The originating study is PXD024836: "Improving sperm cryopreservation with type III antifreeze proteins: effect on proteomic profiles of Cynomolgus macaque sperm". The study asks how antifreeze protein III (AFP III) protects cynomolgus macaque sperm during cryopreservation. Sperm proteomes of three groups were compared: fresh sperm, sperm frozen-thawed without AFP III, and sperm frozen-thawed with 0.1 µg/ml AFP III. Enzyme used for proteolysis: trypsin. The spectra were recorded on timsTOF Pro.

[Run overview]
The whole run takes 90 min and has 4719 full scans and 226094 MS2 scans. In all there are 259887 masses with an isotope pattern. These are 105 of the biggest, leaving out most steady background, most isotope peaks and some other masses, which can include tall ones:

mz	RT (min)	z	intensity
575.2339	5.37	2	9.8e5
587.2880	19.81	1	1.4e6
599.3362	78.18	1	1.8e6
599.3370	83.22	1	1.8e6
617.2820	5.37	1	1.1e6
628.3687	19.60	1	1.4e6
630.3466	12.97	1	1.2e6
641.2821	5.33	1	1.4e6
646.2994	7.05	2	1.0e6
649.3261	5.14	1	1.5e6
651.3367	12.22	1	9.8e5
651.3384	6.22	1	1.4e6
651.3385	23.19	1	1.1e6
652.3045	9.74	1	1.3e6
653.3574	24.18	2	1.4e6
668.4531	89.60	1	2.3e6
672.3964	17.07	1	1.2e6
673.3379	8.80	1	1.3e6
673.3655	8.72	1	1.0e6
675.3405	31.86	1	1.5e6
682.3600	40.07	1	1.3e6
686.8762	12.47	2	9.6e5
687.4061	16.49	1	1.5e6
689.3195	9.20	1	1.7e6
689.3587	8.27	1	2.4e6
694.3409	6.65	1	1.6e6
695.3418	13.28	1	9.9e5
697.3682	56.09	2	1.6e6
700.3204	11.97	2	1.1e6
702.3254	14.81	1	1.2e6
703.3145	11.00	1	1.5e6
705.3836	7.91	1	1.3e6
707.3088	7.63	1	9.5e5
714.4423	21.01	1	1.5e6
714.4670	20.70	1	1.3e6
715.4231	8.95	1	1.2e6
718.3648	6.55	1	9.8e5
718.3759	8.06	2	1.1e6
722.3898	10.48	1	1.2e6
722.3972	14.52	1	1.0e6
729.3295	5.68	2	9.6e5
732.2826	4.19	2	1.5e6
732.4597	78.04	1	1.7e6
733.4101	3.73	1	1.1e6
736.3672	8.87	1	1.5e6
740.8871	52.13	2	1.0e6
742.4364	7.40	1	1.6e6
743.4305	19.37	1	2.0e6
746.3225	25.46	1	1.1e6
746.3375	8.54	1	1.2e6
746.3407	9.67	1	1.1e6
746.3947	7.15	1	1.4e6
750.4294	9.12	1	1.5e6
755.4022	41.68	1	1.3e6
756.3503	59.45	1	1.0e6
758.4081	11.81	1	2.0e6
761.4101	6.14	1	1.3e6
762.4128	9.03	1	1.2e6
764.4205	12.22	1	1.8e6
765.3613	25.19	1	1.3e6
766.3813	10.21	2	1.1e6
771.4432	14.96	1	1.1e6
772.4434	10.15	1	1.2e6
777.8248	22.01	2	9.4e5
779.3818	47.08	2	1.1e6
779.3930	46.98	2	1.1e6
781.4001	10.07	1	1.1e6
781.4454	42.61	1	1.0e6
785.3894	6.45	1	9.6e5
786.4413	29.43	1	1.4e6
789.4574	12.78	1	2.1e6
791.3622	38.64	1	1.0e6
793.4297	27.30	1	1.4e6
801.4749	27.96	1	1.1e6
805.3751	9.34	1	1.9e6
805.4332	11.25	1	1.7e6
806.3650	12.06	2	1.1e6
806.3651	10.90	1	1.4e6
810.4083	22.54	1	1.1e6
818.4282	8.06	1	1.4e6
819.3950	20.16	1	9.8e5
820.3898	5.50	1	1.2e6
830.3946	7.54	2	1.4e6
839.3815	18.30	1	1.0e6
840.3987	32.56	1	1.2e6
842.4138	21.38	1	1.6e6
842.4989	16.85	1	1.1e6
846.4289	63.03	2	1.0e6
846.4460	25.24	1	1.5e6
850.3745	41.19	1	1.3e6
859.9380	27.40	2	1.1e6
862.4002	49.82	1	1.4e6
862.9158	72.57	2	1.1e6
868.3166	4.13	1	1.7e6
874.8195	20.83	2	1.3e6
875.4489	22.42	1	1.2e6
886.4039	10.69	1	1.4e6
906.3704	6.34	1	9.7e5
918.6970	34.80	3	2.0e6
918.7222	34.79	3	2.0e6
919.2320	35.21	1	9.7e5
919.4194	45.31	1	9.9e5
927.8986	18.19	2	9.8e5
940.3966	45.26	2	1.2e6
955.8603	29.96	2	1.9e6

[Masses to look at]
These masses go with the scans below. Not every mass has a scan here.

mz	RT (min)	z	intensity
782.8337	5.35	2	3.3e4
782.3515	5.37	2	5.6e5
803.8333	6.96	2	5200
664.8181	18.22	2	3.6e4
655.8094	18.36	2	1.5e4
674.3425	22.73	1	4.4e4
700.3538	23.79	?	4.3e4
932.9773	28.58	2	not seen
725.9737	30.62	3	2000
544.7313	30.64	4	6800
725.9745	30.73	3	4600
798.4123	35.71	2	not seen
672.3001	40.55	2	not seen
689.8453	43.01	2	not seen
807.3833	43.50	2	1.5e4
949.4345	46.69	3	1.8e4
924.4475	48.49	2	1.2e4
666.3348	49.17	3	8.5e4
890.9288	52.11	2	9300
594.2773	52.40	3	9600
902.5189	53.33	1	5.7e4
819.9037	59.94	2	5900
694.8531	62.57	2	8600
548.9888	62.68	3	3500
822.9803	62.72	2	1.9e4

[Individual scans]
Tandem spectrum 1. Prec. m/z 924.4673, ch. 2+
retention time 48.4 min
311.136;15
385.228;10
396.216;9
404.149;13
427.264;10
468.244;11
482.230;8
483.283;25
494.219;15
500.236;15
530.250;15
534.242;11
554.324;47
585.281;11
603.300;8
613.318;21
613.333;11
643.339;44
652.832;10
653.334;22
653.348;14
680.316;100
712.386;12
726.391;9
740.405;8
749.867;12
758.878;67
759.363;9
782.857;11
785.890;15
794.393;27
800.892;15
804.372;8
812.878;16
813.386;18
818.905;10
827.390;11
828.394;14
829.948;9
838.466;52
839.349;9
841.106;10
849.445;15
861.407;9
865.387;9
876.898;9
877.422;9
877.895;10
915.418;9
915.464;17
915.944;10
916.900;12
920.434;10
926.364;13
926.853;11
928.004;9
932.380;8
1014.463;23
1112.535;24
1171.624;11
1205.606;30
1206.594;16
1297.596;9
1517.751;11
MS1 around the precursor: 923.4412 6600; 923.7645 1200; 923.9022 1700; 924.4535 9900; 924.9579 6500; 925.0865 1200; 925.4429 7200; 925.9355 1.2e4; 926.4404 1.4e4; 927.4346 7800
Top candidate: IFAPDVPQMHVIDHTK
Est. probability: 99%
Explained peaks:
500.236 y4
613.333 y5 +I
712.386 y6 +V
849.445 y7 +H
1205.606 y10 +PQM
603.300 y10 2+
652.832 y11 2+ +V
758.878 y13 2+ +PD
794.393 y14 2+ +A
643.339 b6
740.405 b7 +P
800.892 b14 2+
482.230 y4-H2O
749.867 y13-H2O 2+
785.890 y14-NH3 2+
915.464 precursor-H2O 2+
915.944 precursor-NH3 2+

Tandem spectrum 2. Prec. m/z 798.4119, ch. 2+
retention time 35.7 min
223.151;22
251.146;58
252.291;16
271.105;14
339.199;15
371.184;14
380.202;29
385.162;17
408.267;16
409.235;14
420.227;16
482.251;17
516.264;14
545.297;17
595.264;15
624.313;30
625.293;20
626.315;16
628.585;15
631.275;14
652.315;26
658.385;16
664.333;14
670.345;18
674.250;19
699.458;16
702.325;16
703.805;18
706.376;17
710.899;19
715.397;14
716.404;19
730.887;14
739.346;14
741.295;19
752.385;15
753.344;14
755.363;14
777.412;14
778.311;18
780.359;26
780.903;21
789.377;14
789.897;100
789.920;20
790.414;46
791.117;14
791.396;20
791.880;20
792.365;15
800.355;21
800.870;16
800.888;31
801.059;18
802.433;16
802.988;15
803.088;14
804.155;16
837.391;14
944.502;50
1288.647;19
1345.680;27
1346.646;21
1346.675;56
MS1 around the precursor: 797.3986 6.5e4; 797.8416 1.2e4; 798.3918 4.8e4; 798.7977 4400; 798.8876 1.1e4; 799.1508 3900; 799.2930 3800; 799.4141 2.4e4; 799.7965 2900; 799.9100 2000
Top candidate: HLGAC(cam)LTQGLAEVAR
Est. probability: 99%
Explained peaks:
545.297 y5
658.385 y6 +L
715.397 y7 +G
944.502 y9 +TQ
1288.647 y12 +AC(cam)L
1345.680 y13 +G
251.146 b2 +HL
652.315 b6
626.315 b12 2+
664.333 y13-H2O 2+
223.151 a2
789.897 precursor-NH3 2+
371.184 internal GLAE

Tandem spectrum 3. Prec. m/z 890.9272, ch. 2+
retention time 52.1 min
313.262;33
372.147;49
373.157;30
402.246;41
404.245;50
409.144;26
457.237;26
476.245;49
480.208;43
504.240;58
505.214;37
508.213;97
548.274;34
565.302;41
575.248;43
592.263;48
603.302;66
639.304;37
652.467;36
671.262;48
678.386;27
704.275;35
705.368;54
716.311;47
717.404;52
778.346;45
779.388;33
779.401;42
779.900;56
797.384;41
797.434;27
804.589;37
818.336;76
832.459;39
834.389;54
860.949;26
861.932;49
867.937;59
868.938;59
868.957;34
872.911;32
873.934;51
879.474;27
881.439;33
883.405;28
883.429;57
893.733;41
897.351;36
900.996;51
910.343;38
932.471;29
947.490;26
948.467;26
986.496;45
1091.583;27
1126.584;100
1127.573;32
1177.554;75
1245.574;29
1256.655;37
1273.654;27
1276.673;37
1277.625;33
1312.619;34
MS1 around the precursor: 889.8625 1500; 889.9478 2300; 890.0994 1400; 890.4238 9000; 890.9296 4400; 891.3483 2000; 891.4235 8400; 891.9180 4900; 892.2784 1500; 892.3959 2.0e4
Top candidate: PESGHFYGLDLYGGLR
Est. probability: 80%
Explained peaks:
402.246 y4
565.302 y5 +Y
678.386 y6 +L
1126.584 y10
1273.654 y11 +F
508.213 b5
818.336 b7 +FY
548.274 y5-NH3
1256.655 y11-NH3

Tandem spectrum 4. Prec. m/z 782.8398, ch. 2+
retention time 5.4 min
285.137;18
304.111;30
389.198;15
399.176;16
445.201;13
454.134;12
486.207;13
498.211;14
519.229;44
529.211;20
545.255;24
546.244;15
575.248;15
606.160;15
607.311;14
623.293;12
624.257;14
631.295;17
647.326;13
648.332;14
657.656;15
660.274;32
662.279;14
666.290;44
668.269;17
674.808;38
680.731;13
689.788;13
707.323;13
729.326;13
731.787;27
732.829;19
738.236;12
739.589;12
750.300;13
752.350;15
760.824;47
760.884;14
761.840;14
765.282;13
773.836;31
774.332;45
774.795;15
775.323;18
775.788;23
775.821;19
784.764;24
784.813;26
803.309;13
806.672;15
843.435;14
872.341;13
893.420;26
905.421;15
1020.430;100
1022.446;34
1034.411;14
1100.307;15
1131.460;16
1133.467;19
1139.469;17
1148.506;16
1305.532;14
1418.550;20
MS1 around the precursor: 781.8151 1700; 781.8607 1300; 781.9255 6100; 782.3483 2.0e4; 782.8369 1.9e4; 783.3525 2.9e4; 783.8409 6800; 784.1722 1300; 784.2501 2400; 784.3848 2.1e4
Top candidate: TDSLQN(deam)EEKEENK
Est. probability: 99%
Explained peaks:
519.229 y4
647.326 y5 +K
905.421 y7 +EE
1020.430 y8 +N(deam)
1148.506 y9 +Q
631.295 y10 2+ +L
674.808 y11 2+ +S
304.111 b3 +TDS
545.255 b5 +LQ
660.274 b6 +N(deam)
1418.550 b12
1131.460 y9-NH3
666.290 y11-NH3 2+
399.176 b4-H2O
773.836 precursor-H2O 2+
774.332 precursor-NH3 2+

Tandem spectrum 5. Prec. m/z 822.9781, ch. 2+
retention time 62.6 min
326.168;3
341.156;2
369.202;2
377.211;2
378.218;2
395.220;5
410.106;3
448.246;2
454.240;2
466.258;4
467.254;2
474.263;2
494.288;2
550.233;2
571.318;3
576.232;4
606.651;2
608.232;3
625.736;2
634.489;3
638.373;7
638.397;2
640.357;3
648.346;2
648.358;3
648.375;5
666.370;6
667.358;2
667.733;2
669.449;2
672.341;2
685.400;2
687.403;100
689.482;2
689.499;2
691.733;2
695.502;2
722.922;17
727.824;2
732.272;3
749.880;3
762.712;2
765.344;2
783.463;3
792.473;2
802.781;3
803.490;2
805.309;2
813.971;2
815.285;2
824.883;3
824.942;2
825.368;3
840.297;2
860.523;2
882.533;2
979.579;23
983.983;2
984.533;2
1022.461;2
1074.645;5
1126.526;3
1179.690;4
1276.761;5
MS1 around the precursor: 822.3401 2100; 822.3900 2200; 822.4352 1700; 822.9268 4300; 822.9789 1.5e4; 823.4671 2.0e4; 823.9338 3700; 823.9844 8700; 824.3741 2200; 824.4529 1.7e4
Top candidate: VTAPPSLPVVIGPLER
Est. probability: 99%
Explained peaks:
571.318 y5
783.463 y7 +VI
882.533 y8 +V
979.579 y9 +P
1179.690 y11 +SL
1276.761 y12 +P
687.403 y13 2+ +P
722.922 y14 2+ +A
369.202 b4
466.258 b5 +P
666.370 b7 +SL
1074.645 b11
667.358 y6-NH3
448.246 b5-H2O
648.375 b7-H2O
813.971 precursor-H2O 2+
494.288 internal PSLPV

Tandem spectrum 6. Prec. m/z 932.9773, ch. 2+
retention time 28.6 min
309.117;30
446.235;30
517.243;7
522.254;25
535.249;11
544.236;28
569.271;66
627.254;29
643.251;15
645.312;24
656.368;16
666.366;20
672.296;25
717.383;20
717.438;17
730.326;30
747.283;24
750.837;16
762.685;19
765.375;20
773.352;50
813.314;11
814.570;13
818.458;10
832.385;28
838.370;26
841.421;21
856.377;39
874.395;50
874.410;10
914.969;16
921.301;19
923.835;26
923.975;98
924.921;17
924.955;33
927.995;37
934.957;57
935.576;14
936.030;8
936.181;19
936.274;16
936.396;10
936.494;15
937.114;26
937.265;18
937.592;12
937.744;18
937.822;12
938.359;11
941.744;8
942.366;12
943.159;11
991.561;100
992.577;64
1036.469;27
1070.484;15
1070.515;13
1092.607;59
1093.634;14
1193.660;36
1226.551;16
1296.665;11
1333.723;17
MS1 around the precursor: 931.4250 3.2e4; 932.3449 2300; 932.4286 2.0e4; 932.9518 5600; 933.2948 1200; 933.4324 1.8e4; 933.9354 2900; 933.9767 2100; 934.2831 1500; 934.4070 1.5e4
Top candidate: TGFQTHTTPVLLAHGER
Est. probability: 90%
Explained peaks:
569.271 y5
991.561 y9
1092.607 y10 +T
1193.660 y11 +T
535.249 b5
672.296 b6 +H
773.352 b7 +T
874.410 b8 +T
1070.515 b10 +PV
1296.665 b12 +LL
517.243 b5-H2O
856.377 b8-H2O
923.975 precursor-H2O 2+

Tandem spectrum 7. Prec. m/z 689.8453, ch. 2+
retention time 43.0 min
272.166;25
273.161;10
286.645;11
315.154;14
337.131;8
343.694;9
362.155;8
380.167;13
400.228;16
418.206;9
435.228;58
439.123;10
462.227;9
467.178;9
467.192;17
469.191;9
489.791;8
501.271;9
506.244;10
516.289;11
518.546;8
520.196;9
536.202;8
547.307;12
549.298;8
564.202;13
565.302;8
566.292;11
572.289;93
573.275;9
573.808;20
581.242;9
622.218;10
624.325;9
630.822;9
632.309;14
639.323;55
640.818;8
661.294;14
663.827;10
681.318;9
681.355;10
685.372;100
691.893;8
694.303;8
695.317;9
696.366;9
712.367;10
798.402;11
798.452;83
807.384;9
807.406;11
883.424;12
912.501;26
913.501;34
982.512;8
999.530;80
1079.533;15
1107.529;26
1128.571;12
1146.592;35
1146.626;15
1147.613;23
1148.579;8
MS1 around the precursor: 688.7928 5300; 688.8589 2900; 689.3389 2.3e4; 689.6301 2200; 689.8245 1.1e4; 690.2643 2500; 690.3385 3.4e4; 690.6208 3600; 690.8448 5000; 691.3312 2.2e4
Top candidate: TMFSNLIHYPR
Est. probability: 99%
Explained peaks:
272.166 y2 +PR
435.228 y3 +Y
572.289 y4 +H
685.372 y5 +I
798.452 y6 +L
912.501 y7 +N
999.530 y8 +S
1146.592 y9 +F
573.808 y9 2+
639.323 y10 2+ +M
380.167 b3 +TMF
467.192 b4 +S
581.242 b5 +N
807.406 b7 +LI
1107.529 b9 +HY
418.206 y3-NH3
982.512 y8-NH3
1128.571 y9-H2O
565.302 y9-NH3 2+
630.822 y10-NH3 2+
362.155 b3-H2O
564.202 b5-NH3
1079.533 a9

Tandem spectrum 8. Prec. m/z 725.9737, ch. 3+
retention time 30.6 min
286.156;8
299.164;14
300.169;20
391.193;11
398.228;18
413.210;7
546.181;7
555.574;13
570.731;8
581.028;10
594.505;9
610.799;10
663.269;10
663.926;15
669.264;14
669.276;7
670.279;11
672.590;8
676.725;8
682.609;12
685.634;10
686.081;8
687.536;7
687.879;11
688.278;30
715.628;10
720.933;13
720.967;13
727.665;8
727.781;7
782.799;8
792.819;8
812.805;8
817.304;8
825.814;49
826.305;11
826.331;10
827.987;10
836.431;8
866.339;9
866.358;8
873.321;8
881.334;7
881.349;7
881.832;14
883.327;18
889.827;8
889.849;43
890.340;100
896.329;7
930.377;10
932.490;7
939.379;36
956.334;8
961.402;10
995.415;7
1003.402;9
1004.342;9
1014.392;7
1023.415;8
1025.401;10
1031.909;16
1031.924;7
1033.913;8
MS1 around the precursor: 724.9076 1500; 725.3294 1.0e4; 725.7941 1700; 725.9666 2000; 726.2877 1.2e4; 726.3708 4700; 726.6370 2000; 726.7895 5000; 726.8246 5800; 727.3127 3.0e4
Top candidate: IGQVQSYMEHHC(cam)NNSTDR
Est. probability: 90%
Explained peaks:
391.193 y3 +TDR
866.339 y7
1003.402 y8 +H
570.731 y9 2+ +H
825.814 y13 2+
889.849 y14 2+ +Q
939.379 y15 2+ +V
669.276 y16 3+ +Q
1031.924 y17 2+ +G
817.304 y13-NH3 2+
881.334 y14-NH3 2+
930.377 y15-H2O 2+
1023.415 y17-NH3 2+
413.210 internal GQVQ
881.832 y14-NH3 2+ M+1

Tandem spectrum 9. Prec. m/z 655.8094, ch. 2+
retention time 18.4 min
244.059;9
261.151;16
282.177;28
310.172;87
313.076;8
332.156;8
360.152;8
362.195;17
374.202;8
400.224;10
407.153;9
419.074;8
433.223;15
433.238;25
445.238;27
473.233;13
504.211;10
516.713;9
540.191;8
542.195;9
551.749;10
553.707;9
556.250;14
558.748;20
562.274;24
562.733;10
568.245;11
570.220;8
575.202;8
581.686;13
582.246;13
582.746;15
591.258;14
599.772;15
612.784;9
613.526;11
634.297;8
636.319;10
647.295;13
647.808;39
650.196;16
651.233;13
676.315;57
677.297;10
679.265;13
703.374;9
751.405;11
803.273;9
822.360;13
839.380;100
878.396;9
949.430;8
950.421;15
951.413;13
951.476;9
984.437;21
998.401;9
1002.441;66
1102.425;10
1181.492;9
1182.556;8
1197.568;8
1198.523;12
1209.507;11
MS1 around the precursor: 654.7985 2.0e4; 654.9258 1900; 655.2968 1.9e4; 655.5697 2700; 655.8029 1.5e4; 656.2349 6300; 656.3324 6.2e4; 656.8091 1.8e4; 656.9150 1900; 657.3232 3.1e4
Top candidate: none found

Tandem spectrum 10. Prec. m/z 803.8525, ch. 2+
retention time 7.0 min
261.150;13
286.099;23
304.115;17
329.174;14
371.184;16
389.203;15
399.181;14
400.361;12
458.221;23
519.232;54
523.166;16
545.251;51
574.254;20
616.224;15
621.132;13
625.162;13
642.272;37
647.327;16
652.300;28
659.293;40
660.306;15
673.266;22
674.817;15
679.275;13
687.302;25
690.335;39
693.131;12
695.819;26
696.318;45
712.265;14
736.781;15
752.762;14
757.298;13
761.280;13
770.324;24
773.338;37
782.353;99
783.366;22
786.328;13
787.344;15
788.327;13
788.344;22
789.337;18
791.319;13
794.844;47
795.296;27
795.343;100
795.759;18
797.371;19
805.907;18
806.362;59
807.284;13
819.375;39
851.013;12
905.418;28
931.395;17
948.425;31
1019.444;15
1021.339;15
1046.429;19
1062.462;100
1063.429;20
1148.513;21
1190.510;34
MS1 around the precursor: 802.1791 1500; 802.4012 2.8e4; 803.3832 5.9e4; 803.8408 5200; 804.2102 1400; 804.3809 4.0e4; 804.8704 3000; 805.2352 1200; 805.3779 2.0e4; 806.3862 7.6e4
Relative to scan 4, the neutral mass is about 42.03 Da heavier. Shared peaks include scan 4's b3, b5 and y4. Shifted by that mass, divided by the ion's charge: scan 4's y8 to 1062.462, y9 to 1190.510, y10 2+ to 652.300, y11 2+ to 695.819.
Top candidate: TDSLQNEEK(carb)EENK
Est. probability: 90%
Explained peaks:
261.150 y2 +NK
519.232 y4 +EE
690.335 y5 +K(carb)
819.375 y6 +E
948.425 y7 +E
1062.462 y8 +N
1190.510 y9 +Q
652.300 y10 2+ +L
695.819 y11 2+ +S
304.115 b3 +TDS
545.251 b5 +LQ
659.293 b6 +N
788.344 b7 +E
931.395 y7-NH3
687.302 y11-NH3 2+
286.099 b3-H2O
399.181 b4-H2O
642.272 b6-NH3
770.324 b7-H2O
794.844 precursor-H2O 2+
795.343 precursor-NH3 2+

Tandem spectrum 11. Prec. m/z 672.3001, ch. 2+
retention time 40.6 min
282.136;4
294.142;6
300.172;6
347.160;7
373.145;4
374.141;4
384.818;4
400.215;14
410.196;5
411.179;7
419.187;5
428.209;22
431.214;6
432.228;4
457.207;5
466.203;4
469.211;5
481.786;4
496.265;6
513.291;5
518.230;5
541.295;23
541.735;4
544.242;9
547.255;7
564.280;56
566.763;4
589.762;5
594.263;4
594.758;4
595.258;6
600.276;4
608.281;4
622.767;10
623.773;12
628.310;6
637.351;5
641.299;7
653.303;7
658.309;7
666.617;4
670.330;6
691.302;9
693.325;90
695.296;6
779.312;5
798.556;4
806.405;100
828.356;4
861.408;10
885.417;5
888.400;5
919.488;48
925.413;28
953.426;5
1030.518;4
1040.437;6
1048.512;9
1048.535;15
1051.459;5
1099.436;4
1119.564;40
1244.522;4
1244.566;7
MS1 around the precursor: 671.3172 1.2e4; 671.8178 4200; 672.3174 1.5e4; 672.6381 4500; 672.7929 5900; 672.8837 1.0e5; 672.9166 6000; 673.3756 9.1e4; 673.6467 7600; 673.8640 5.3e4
Top candidate: VGFDPHFSYM(ox)K
Est. probability: 90%
Explained peaks:
294.142 y2 +M(ox)K
457.207 y3 +Y
544.242 y4 +S
691.302 y5 +F
828.356 y6 +H
925.413 y7 +P
1040.437 y8 +D
594.263 y9 2+ +F
1244.522 y10 +G
622.767 y10 2+
419.187 b4
653.303 b6 +PH

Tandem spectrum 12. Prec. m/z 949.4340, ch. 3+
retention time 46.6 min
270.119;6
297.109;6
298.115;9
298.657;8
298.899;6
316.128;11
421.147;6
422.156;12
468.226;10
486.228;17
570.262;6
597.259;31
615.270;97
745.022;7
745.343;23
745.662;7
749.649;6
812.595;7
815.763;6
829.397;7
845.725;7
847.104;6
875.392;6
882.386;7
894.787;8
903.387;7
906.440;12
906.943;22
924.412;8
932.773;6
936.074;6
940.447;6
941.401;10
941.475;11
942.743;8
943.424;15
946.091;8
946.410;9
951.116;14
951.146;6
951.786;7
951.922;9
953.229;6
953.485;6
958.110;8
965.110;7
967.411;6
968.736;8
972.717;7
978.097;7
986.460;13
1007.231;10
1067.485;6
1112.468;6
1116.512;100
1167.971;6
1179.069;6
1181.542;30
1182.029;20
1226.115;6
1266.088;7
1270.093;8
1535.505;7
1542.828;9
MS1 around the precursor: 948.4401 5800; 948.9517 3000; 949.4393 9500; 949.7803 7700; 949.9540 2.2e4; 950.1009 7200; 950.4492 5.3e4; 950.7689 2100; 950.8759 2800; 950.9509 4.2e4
Top candidate: EWGLEPYC(cam)PSTC(cam)QRPLPSSTPMPR
Est. probability: 60%
Explained peaks:
906.440 y16 2+
986.460 y17 2+ +C(cam)
1116.512 y19 2+ +PY
1266.088 y22 2+ +GLE
316.128 b2 +EW
486.228 b4 +GL
615.270 b5 +E
875.392 b7 +PY
298.115 b2-H2O
468.226 b4-H2O
597.259 b5-H2O
943.424 precursor-H2O 3+
906.943 y16 2+ M+1

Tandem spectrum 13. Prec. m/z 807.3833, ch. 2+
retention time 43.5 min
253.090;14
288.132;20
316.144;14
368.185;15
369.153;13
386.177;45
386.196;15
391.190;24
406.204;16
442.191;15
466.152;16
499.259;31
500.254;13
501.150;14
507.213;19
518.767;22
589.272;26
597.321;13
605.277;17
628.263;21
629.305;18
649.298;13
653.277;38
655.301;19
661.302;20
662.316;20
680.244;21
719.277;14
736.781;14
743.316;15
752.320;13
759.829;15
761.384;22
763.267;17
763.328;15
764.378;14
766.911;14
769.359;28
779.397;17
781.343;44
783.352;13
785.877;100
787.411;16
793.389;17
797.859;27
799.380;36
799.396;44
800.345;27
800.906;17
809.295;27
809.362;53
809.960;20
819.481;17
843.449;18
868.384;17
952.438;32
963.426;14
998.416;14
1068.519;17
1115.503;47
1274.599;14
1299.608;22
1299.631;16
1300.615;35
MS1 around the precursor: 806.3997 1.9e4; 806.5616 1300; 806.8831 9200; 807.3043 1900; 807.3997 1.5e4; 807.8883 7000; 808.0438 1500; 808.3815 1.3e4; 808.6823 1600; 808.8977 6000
Top candidate: WQAIYK(carb)QFDTDR
Est. probability: 90%
Explained peaks:
391.190 y3 +TDR
653.277 y5 +FD
781.343 y6 +Q
952.438 y7 +K(carb)
1115.503 y8 +Y
1299.631 y10 +AI
386.177 b3 +WQA
499.259 b4 +I
662.316 b5 +Y
763.328 y6-H2O
369.153 b3-NH3

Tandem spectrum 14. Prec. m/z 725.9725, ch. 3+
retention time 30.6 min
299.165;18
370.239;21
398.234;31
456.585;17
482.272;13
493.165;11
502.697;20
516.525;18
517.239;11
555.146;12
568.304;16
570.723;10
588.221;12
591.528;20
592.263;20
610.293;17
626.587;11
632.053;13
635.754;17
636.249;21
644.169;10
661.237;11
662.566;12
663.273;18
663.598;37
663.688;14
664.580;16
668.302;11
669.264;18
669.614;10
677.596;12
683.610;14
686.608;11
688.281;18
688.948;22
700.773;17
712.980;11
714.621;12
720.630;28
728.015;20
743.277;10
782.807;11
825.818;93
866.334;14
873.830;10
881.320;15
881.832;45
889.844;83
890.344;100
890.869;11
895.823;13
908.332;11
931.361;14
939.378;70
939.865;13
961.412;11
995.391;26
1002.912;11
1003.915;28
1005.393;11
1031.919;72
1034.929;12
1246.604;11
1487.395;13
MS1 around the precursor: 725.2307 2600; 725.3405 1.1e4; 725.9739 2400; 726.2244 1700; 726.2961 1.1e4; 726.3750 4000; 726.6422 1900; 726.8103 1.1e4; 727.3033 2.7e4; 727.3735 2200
The same precursor as scan 8 and at about the same time. Recurring here: that scan's y7, y9 2+, y13 2+, y14 2+, y15 2+ and y17 2+.
Top candidate: IGQVQSYMEHHC(cam)NNSTDR
Est. probability: 90%
Explained peaks:
592.263 y5
866.334 y7 +C(cam)N
570.723 y9 2+ +HH
700.773 y11 2+ +ME
825.818 y13 2+ +SY
889.844 y14 2+ +Q
939.378 y15 2+ +V
626.587 y15 3+
1031.919 y17 2+ +GQ
688.281 y17 3+
299.165 b3 +IGQ
398.234 b4 +V
370.239 a4
890.344 y14 2+ M+1

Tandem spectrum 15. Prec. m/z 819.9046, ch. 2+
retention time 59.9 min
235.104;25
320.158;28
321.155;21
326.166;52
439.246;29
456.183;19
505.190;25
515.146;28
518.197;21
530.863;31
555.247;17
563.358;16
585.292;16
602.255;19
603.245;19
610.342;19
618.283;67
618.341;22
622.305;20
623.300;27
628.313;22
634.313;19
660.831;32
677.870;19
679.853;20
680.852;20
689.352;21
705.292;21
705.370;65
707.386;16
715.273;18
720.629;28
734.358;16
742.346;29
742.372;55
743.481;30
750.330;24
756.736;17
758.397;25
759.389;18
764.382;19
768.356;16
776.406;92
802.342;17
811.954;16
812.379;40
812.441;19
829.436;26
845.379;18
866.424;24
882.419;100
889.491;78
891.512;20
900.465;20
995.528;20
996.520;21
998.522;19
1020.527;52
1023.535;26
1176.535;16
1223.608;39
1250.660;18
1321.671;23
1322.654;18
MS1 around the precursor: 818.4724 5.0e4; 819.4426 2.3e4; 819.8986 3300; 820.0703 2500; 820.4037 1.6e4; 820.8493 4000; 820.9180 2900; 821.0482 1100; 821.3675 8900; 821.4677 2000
Top candidate: DFQNLMLASGELTAK isolated at M+1
Est. probability: 90%
Explained peaks:
618.341 y6
705.370 y7 +S
776.406 y8 +A
889.491 y9 +L
1020.527 y10 +M
618.283 b5
758.397 y8-H2O
759.389 y8-NH3
679.853 y13-NH3 2+
845.379 b7-NH3
235.104 a2

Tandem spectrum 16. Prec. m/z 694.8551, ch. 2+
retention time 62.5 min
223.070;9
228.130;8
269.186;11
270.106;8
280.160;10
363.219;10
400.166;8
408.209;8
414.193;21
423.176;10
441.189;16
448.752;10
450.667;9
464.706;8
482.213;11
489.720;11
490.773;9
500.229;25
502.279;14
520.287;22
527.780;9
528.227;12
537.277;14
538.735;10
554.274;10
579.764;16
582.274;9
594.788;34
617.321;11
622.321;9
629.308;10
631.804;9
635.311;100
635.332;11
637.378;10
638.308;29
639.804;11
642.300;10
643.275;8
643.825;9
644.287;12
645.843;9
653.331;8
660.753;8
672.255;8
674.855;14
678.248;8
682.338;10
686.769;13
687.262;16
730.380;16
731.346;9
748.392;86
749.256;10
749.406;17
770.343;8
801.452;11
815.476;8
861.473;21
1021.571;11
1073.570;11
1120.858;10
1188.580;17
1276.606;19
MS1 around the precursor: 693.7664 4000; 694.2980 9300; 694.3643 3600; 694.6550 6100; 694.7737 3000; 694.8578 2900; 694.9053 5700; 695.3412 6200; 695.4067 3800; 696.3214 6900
Top candidate: LSDET(-h2o)LIDIMTR
Est. probability: 45%
Alternatives: LSDE(-h2o)TLIDIMTR (25%); LSD(-h2o)ETLIDIMTR (15%)
Explained peaks, assuming the first:
520.287 y4
635.311 y5 +D
748.392 y6 +I
861.473 y7 +L
1073.570 y9 +ET(-h2o)
537.277 y9 2+
1188.580 y10 +D
594.788 y10 2+
638.308 y11 2+ +S
528.227 b5
502.279 y4-H2O
730.380 y6-H2O
629.308 y11-H2O 2+
500.229 a5

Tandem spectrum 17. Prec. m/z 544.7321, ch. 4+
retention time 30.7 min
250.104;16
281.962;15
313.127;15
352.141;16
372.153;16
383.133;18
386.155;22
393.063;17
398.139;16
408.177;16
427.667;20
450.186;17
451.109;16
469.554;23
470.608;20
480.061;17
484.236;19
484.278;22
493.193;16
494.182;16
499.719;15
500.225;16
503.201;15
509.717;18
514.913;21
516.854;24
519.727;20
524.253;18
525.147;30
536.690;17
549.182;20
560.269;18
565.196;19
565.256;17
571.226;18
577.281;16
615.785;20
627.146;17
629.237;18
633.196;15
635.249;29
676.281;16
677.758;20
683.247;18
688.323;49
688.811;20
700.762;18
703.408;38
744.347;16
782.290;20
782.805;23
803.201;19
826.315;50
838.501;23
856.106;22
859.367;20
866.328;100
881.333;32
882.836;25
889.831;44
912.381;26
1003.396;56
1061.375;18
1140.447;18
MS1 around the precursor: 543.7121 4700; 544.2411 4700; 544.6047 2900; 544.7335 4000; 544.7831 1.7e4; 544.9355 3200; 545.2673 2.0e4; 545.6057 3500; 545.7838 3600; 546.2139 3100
The same neutral mass as scan 8, in a different charge state and at about the same time. The peaks in common include scan 8's y7, y8 and y14 2+.
Top candidate: IGQVQSYMEHHC(cam)NNSTDR
Est. probability: 90%
Explained peaks:
866.328 y7
1003.396 y8 +H
1140.447 y9 +H
635.249 y10 2+ +E
700.762 y11 2+ +M
782.290 y12 2+ +Y
889.831 y14 2+ +QS
493.193 y8-H2O 2+
881.333 y14-NH3 2+

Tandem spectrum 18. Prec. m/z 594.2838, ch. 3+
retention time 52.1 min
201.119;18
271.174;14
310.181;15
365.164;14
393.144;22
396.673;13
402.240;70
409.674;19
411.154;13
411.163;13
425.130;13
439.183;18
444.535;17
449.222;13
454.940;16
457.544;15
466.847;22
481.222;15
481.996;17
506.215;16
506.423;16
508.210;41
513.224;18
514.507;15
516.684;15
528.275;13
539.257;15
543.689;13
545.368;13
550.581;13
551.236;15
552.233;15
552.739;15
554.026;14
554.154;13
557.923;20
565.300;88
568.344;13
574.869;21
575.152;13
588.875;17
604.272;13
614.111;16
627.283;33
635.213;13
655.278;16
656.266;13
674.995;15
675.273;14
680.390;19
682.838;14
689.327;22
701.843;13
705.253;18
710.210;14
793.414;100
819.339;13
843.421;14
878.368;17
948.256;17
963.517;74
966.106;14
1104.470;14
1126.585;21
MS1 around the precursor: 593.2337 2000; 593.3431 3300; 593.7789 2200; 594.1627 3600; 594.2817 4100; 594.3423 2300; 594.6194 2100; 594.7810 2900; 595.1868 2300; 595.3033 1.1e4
Top candidate: PESGHFYGLDLYGGLR
Est. probability: 90%
Explained peaks:
402.240 y4
565.300 y5 +Y
793.414 y7 +DL
963.517 y9 +GL
1126.585 y10 +Y
508.210 b5
655.278 b6 +F
409.674 b7 2+ +Y
552.233 b10 2+ +GLD
271.174 y2-NH3
627.283 a6
552.739 b10 2+ M+1

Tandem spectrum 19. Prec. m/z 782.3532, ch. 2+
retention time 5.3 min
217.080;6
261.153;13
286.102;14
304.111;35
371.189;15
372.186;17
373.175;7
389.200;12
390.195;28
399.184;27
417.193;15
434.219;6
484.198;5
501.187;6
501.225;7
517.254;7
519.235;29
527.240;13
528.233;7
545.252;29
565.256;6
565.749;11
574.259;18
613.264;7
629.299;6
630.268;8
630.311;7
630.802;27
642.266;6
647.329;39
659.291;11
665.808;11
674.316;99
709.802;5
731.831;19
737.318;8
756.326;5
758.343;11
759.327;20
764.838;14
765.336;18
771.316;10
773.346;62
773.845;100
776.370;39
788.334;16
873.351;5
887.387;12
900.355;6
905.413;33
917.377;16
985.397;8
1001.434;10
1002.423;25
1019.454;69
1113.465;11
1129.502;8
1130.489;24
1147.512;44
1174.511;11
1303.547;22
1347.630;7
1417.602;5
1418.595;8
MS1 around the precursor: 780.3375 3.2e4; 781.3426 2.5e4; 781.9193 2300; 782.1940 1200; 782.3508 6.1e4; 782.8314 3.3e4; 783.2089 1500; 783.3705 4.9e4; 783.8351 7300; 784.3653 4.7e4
Compared with scan 4, the neutral mass is about 0.97 Da lighter. Recurring here: scan 4's b3, b5, y4, y5 and y7. Moved by the same mass, divided by the ion's charge: that scan's b6 to 659.291, b12 to 1417.602, y8 to 1019.454, y9 to 1147.512, y10 2+ to 630.802.
Top candidate: TDSLQNEEKEENK
Est. probability: 99%
Explained peaks:
261.153 y2 +NK
390.195 y3 +E
519.235 y4 +E
647.329 y5 +K
776.370 y6 +E
905.413 y7 +E
1019.454 y8 +N
1147.512 y9 +Q
574.259 y9 2+
630.802 y10 2+ +L
1347.630 y11 +S
674.316 y11 2+
731.831 y12 2+ +D
217.080 b2 +TD
304.111 b3 +S
417.193 b4 +L
545.252 b5 +Q
659.291 b6 +N
788.334 b7 +E
917.377 b8 +E
1174.511 b10 +KE
1303.547 b11 +E
1417.602 b12 +N
372.186 y3-H2O
501.225 y4-H2O
1002.423 y8-NH3
1129.502 y9-H2O
1130.489 y9-NH3
565.256 y9-H2O 2+
565.749 y9-NH3 2+
665.808 y11-NH3 2+
286.102 b3-H2O
399.184 b4-H2O
527.240 b5-H2O
642.266 b6-NH3
771.316 b7-NH3
900.355 b8-NH3
389.200 a4
517.254 a5
773.346 precursor-H2O 2+
773.845 precursor-NH3 2+
501.187 internal QNEE
1418.595 b12 M+1

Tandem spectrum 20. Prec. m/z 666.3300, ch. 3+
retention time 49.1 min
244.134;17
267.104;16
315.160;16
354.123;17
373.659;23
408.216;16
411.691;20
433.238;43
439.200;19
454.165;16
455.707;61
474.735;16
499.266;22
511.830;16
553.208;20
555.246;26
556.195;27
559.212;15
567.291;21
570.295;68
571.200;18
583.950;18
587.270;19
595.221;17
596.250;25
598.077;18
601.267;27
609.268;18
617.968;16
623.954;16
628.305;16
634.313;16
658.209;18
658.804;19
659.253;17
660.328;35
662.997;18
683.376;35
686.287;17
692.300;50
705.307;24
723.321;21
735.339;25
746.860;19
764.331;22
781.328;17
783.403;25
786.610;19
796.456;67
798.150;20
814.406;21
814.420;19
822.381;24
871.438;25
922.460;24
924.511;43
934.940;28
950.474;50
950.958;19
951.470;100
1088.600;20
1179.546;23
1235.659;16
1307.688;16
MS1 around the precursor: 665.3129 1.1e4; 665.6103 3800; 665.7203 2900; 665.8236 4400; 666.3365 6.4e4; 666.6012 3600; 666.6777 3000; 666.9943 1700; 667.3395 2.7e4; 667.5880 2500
Top candidate: PGTNGQHAFYQLIHQGTK
Est. probability: 99%
Explained peaks:
433.238 y4
570.295 y5 +H
683.376 y6 +I
796.456 y7 +L
924.511 y8 +Q
814.420 y14 2+
871.438 y15 2+ +N
950.474 y17 2+ +GT
555.246 b6
692.300 b7 +H
455.707 b9 2+ +AF
601.267 b11 2+ +YQ
373.659 b8-NH3 2+
660.328 precursor-H2O 3+

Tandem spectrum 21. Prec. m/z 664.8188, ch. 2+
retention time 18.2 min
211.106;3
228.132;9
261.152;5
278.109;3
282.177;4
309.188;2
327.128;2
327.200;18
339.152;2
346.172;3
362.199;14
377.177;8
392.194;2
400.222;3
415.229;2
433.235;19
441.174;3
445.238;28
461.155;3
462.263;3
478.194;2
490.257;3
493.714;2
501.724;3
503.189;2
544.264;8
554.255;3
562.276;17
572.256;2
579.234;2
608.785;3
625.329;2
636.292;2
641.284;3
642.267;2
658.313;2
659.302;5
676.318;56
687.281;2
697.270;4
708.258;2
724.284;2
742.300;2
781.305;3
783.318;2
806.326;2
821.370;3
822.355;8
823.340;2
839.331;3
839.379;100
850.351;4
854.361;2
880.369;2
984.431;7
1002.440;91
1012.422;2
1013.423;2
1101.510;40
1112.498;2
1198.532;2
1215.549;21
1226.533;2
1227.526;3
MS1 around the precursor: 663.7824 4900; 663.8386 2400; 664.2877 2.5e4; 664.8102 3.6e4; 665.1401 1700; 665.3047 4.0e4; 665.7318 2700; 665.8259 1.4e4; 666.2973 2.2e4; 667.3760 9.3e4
Top candidate: INVYYNEATGGK
Est. probability: 99%
Explained peaks:
261.152 y3 +GGK
362.199 y4 +T
433.235 y5 +A
562.276 y6 +E
676.318 y7 +N
839.379 y8 +Y
1002.440 y9 +Y
501.724 y9 2+
1101.510 y10 +V
1215.549 y11 +N
228.132 b2 +IN
327.200 b3 +V
490.257 b4 +Y
415.229 y5-H2O
544.264 y6-H2O
658.313 y7-H2O
821.370 y8-H2O
822.355 y8-NH3
984.431 y9-H2O
1198.532 y11-NH3
211.106 b2-NH3
309.188 b3-H2O
636.292 b5-NH3
462.263 a4
278.109 internal YN
327.128 internal YY
377.177 internal NVY
441.174 internal YYN

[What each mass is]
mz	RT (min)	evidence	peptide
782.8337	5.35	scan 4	TDSLQN(deam)EEKEENK
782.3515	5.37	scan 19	TDSLQNEEKEENK
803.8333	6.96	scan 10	TDSLQNEEK(carb)EENK
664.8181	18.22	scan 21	INVYYNEATGGK
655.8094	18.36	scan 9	not assigned
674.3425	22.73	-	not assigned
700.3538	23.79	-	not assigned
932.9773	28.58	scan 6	TGFQTHTTPVLLAHGER
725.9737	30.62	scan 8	IGQVQSYMEHHC(cam)NNSTDR
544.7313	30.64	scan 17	IGQVQSYMEHHC(cam)NNSTDR
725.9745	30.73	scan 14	IGQVQSYMEHHC(cam)NNSTDR
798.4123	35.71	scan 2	HLGAC(cam)LTQGLAEVAR
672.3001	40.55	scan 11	VGFDPHFSYM(ox)K
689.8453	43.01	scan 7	TMFSNLIHYPR
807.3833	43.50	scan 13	WQAIYK(carb)QFDTDR
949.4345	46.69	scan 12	EWGLEPYC(cam)PSTC(cam)QRPLPSSTPMPR (uncertain)
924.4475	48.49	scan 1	IFAPDVPQMHVIDHTK
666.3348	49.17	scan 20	PGTNGQHAFYQLIHQGTK
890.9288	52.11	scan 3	PESGHFYGLDLYGGLR (uncertain)
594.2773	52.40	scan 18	PESGHFYGLDLYGGLR
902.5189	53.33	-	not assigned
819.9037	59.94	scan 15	DFQNLMLASGELTAK isolated at M+1
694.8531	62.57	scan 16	LSDET(-h2o)LIDIMTR (site uncertain)
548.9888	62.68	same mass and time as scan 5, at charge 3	VTAPPSLPVVIGPLER
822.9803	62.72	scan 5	VTAPPSLPVVIGPLER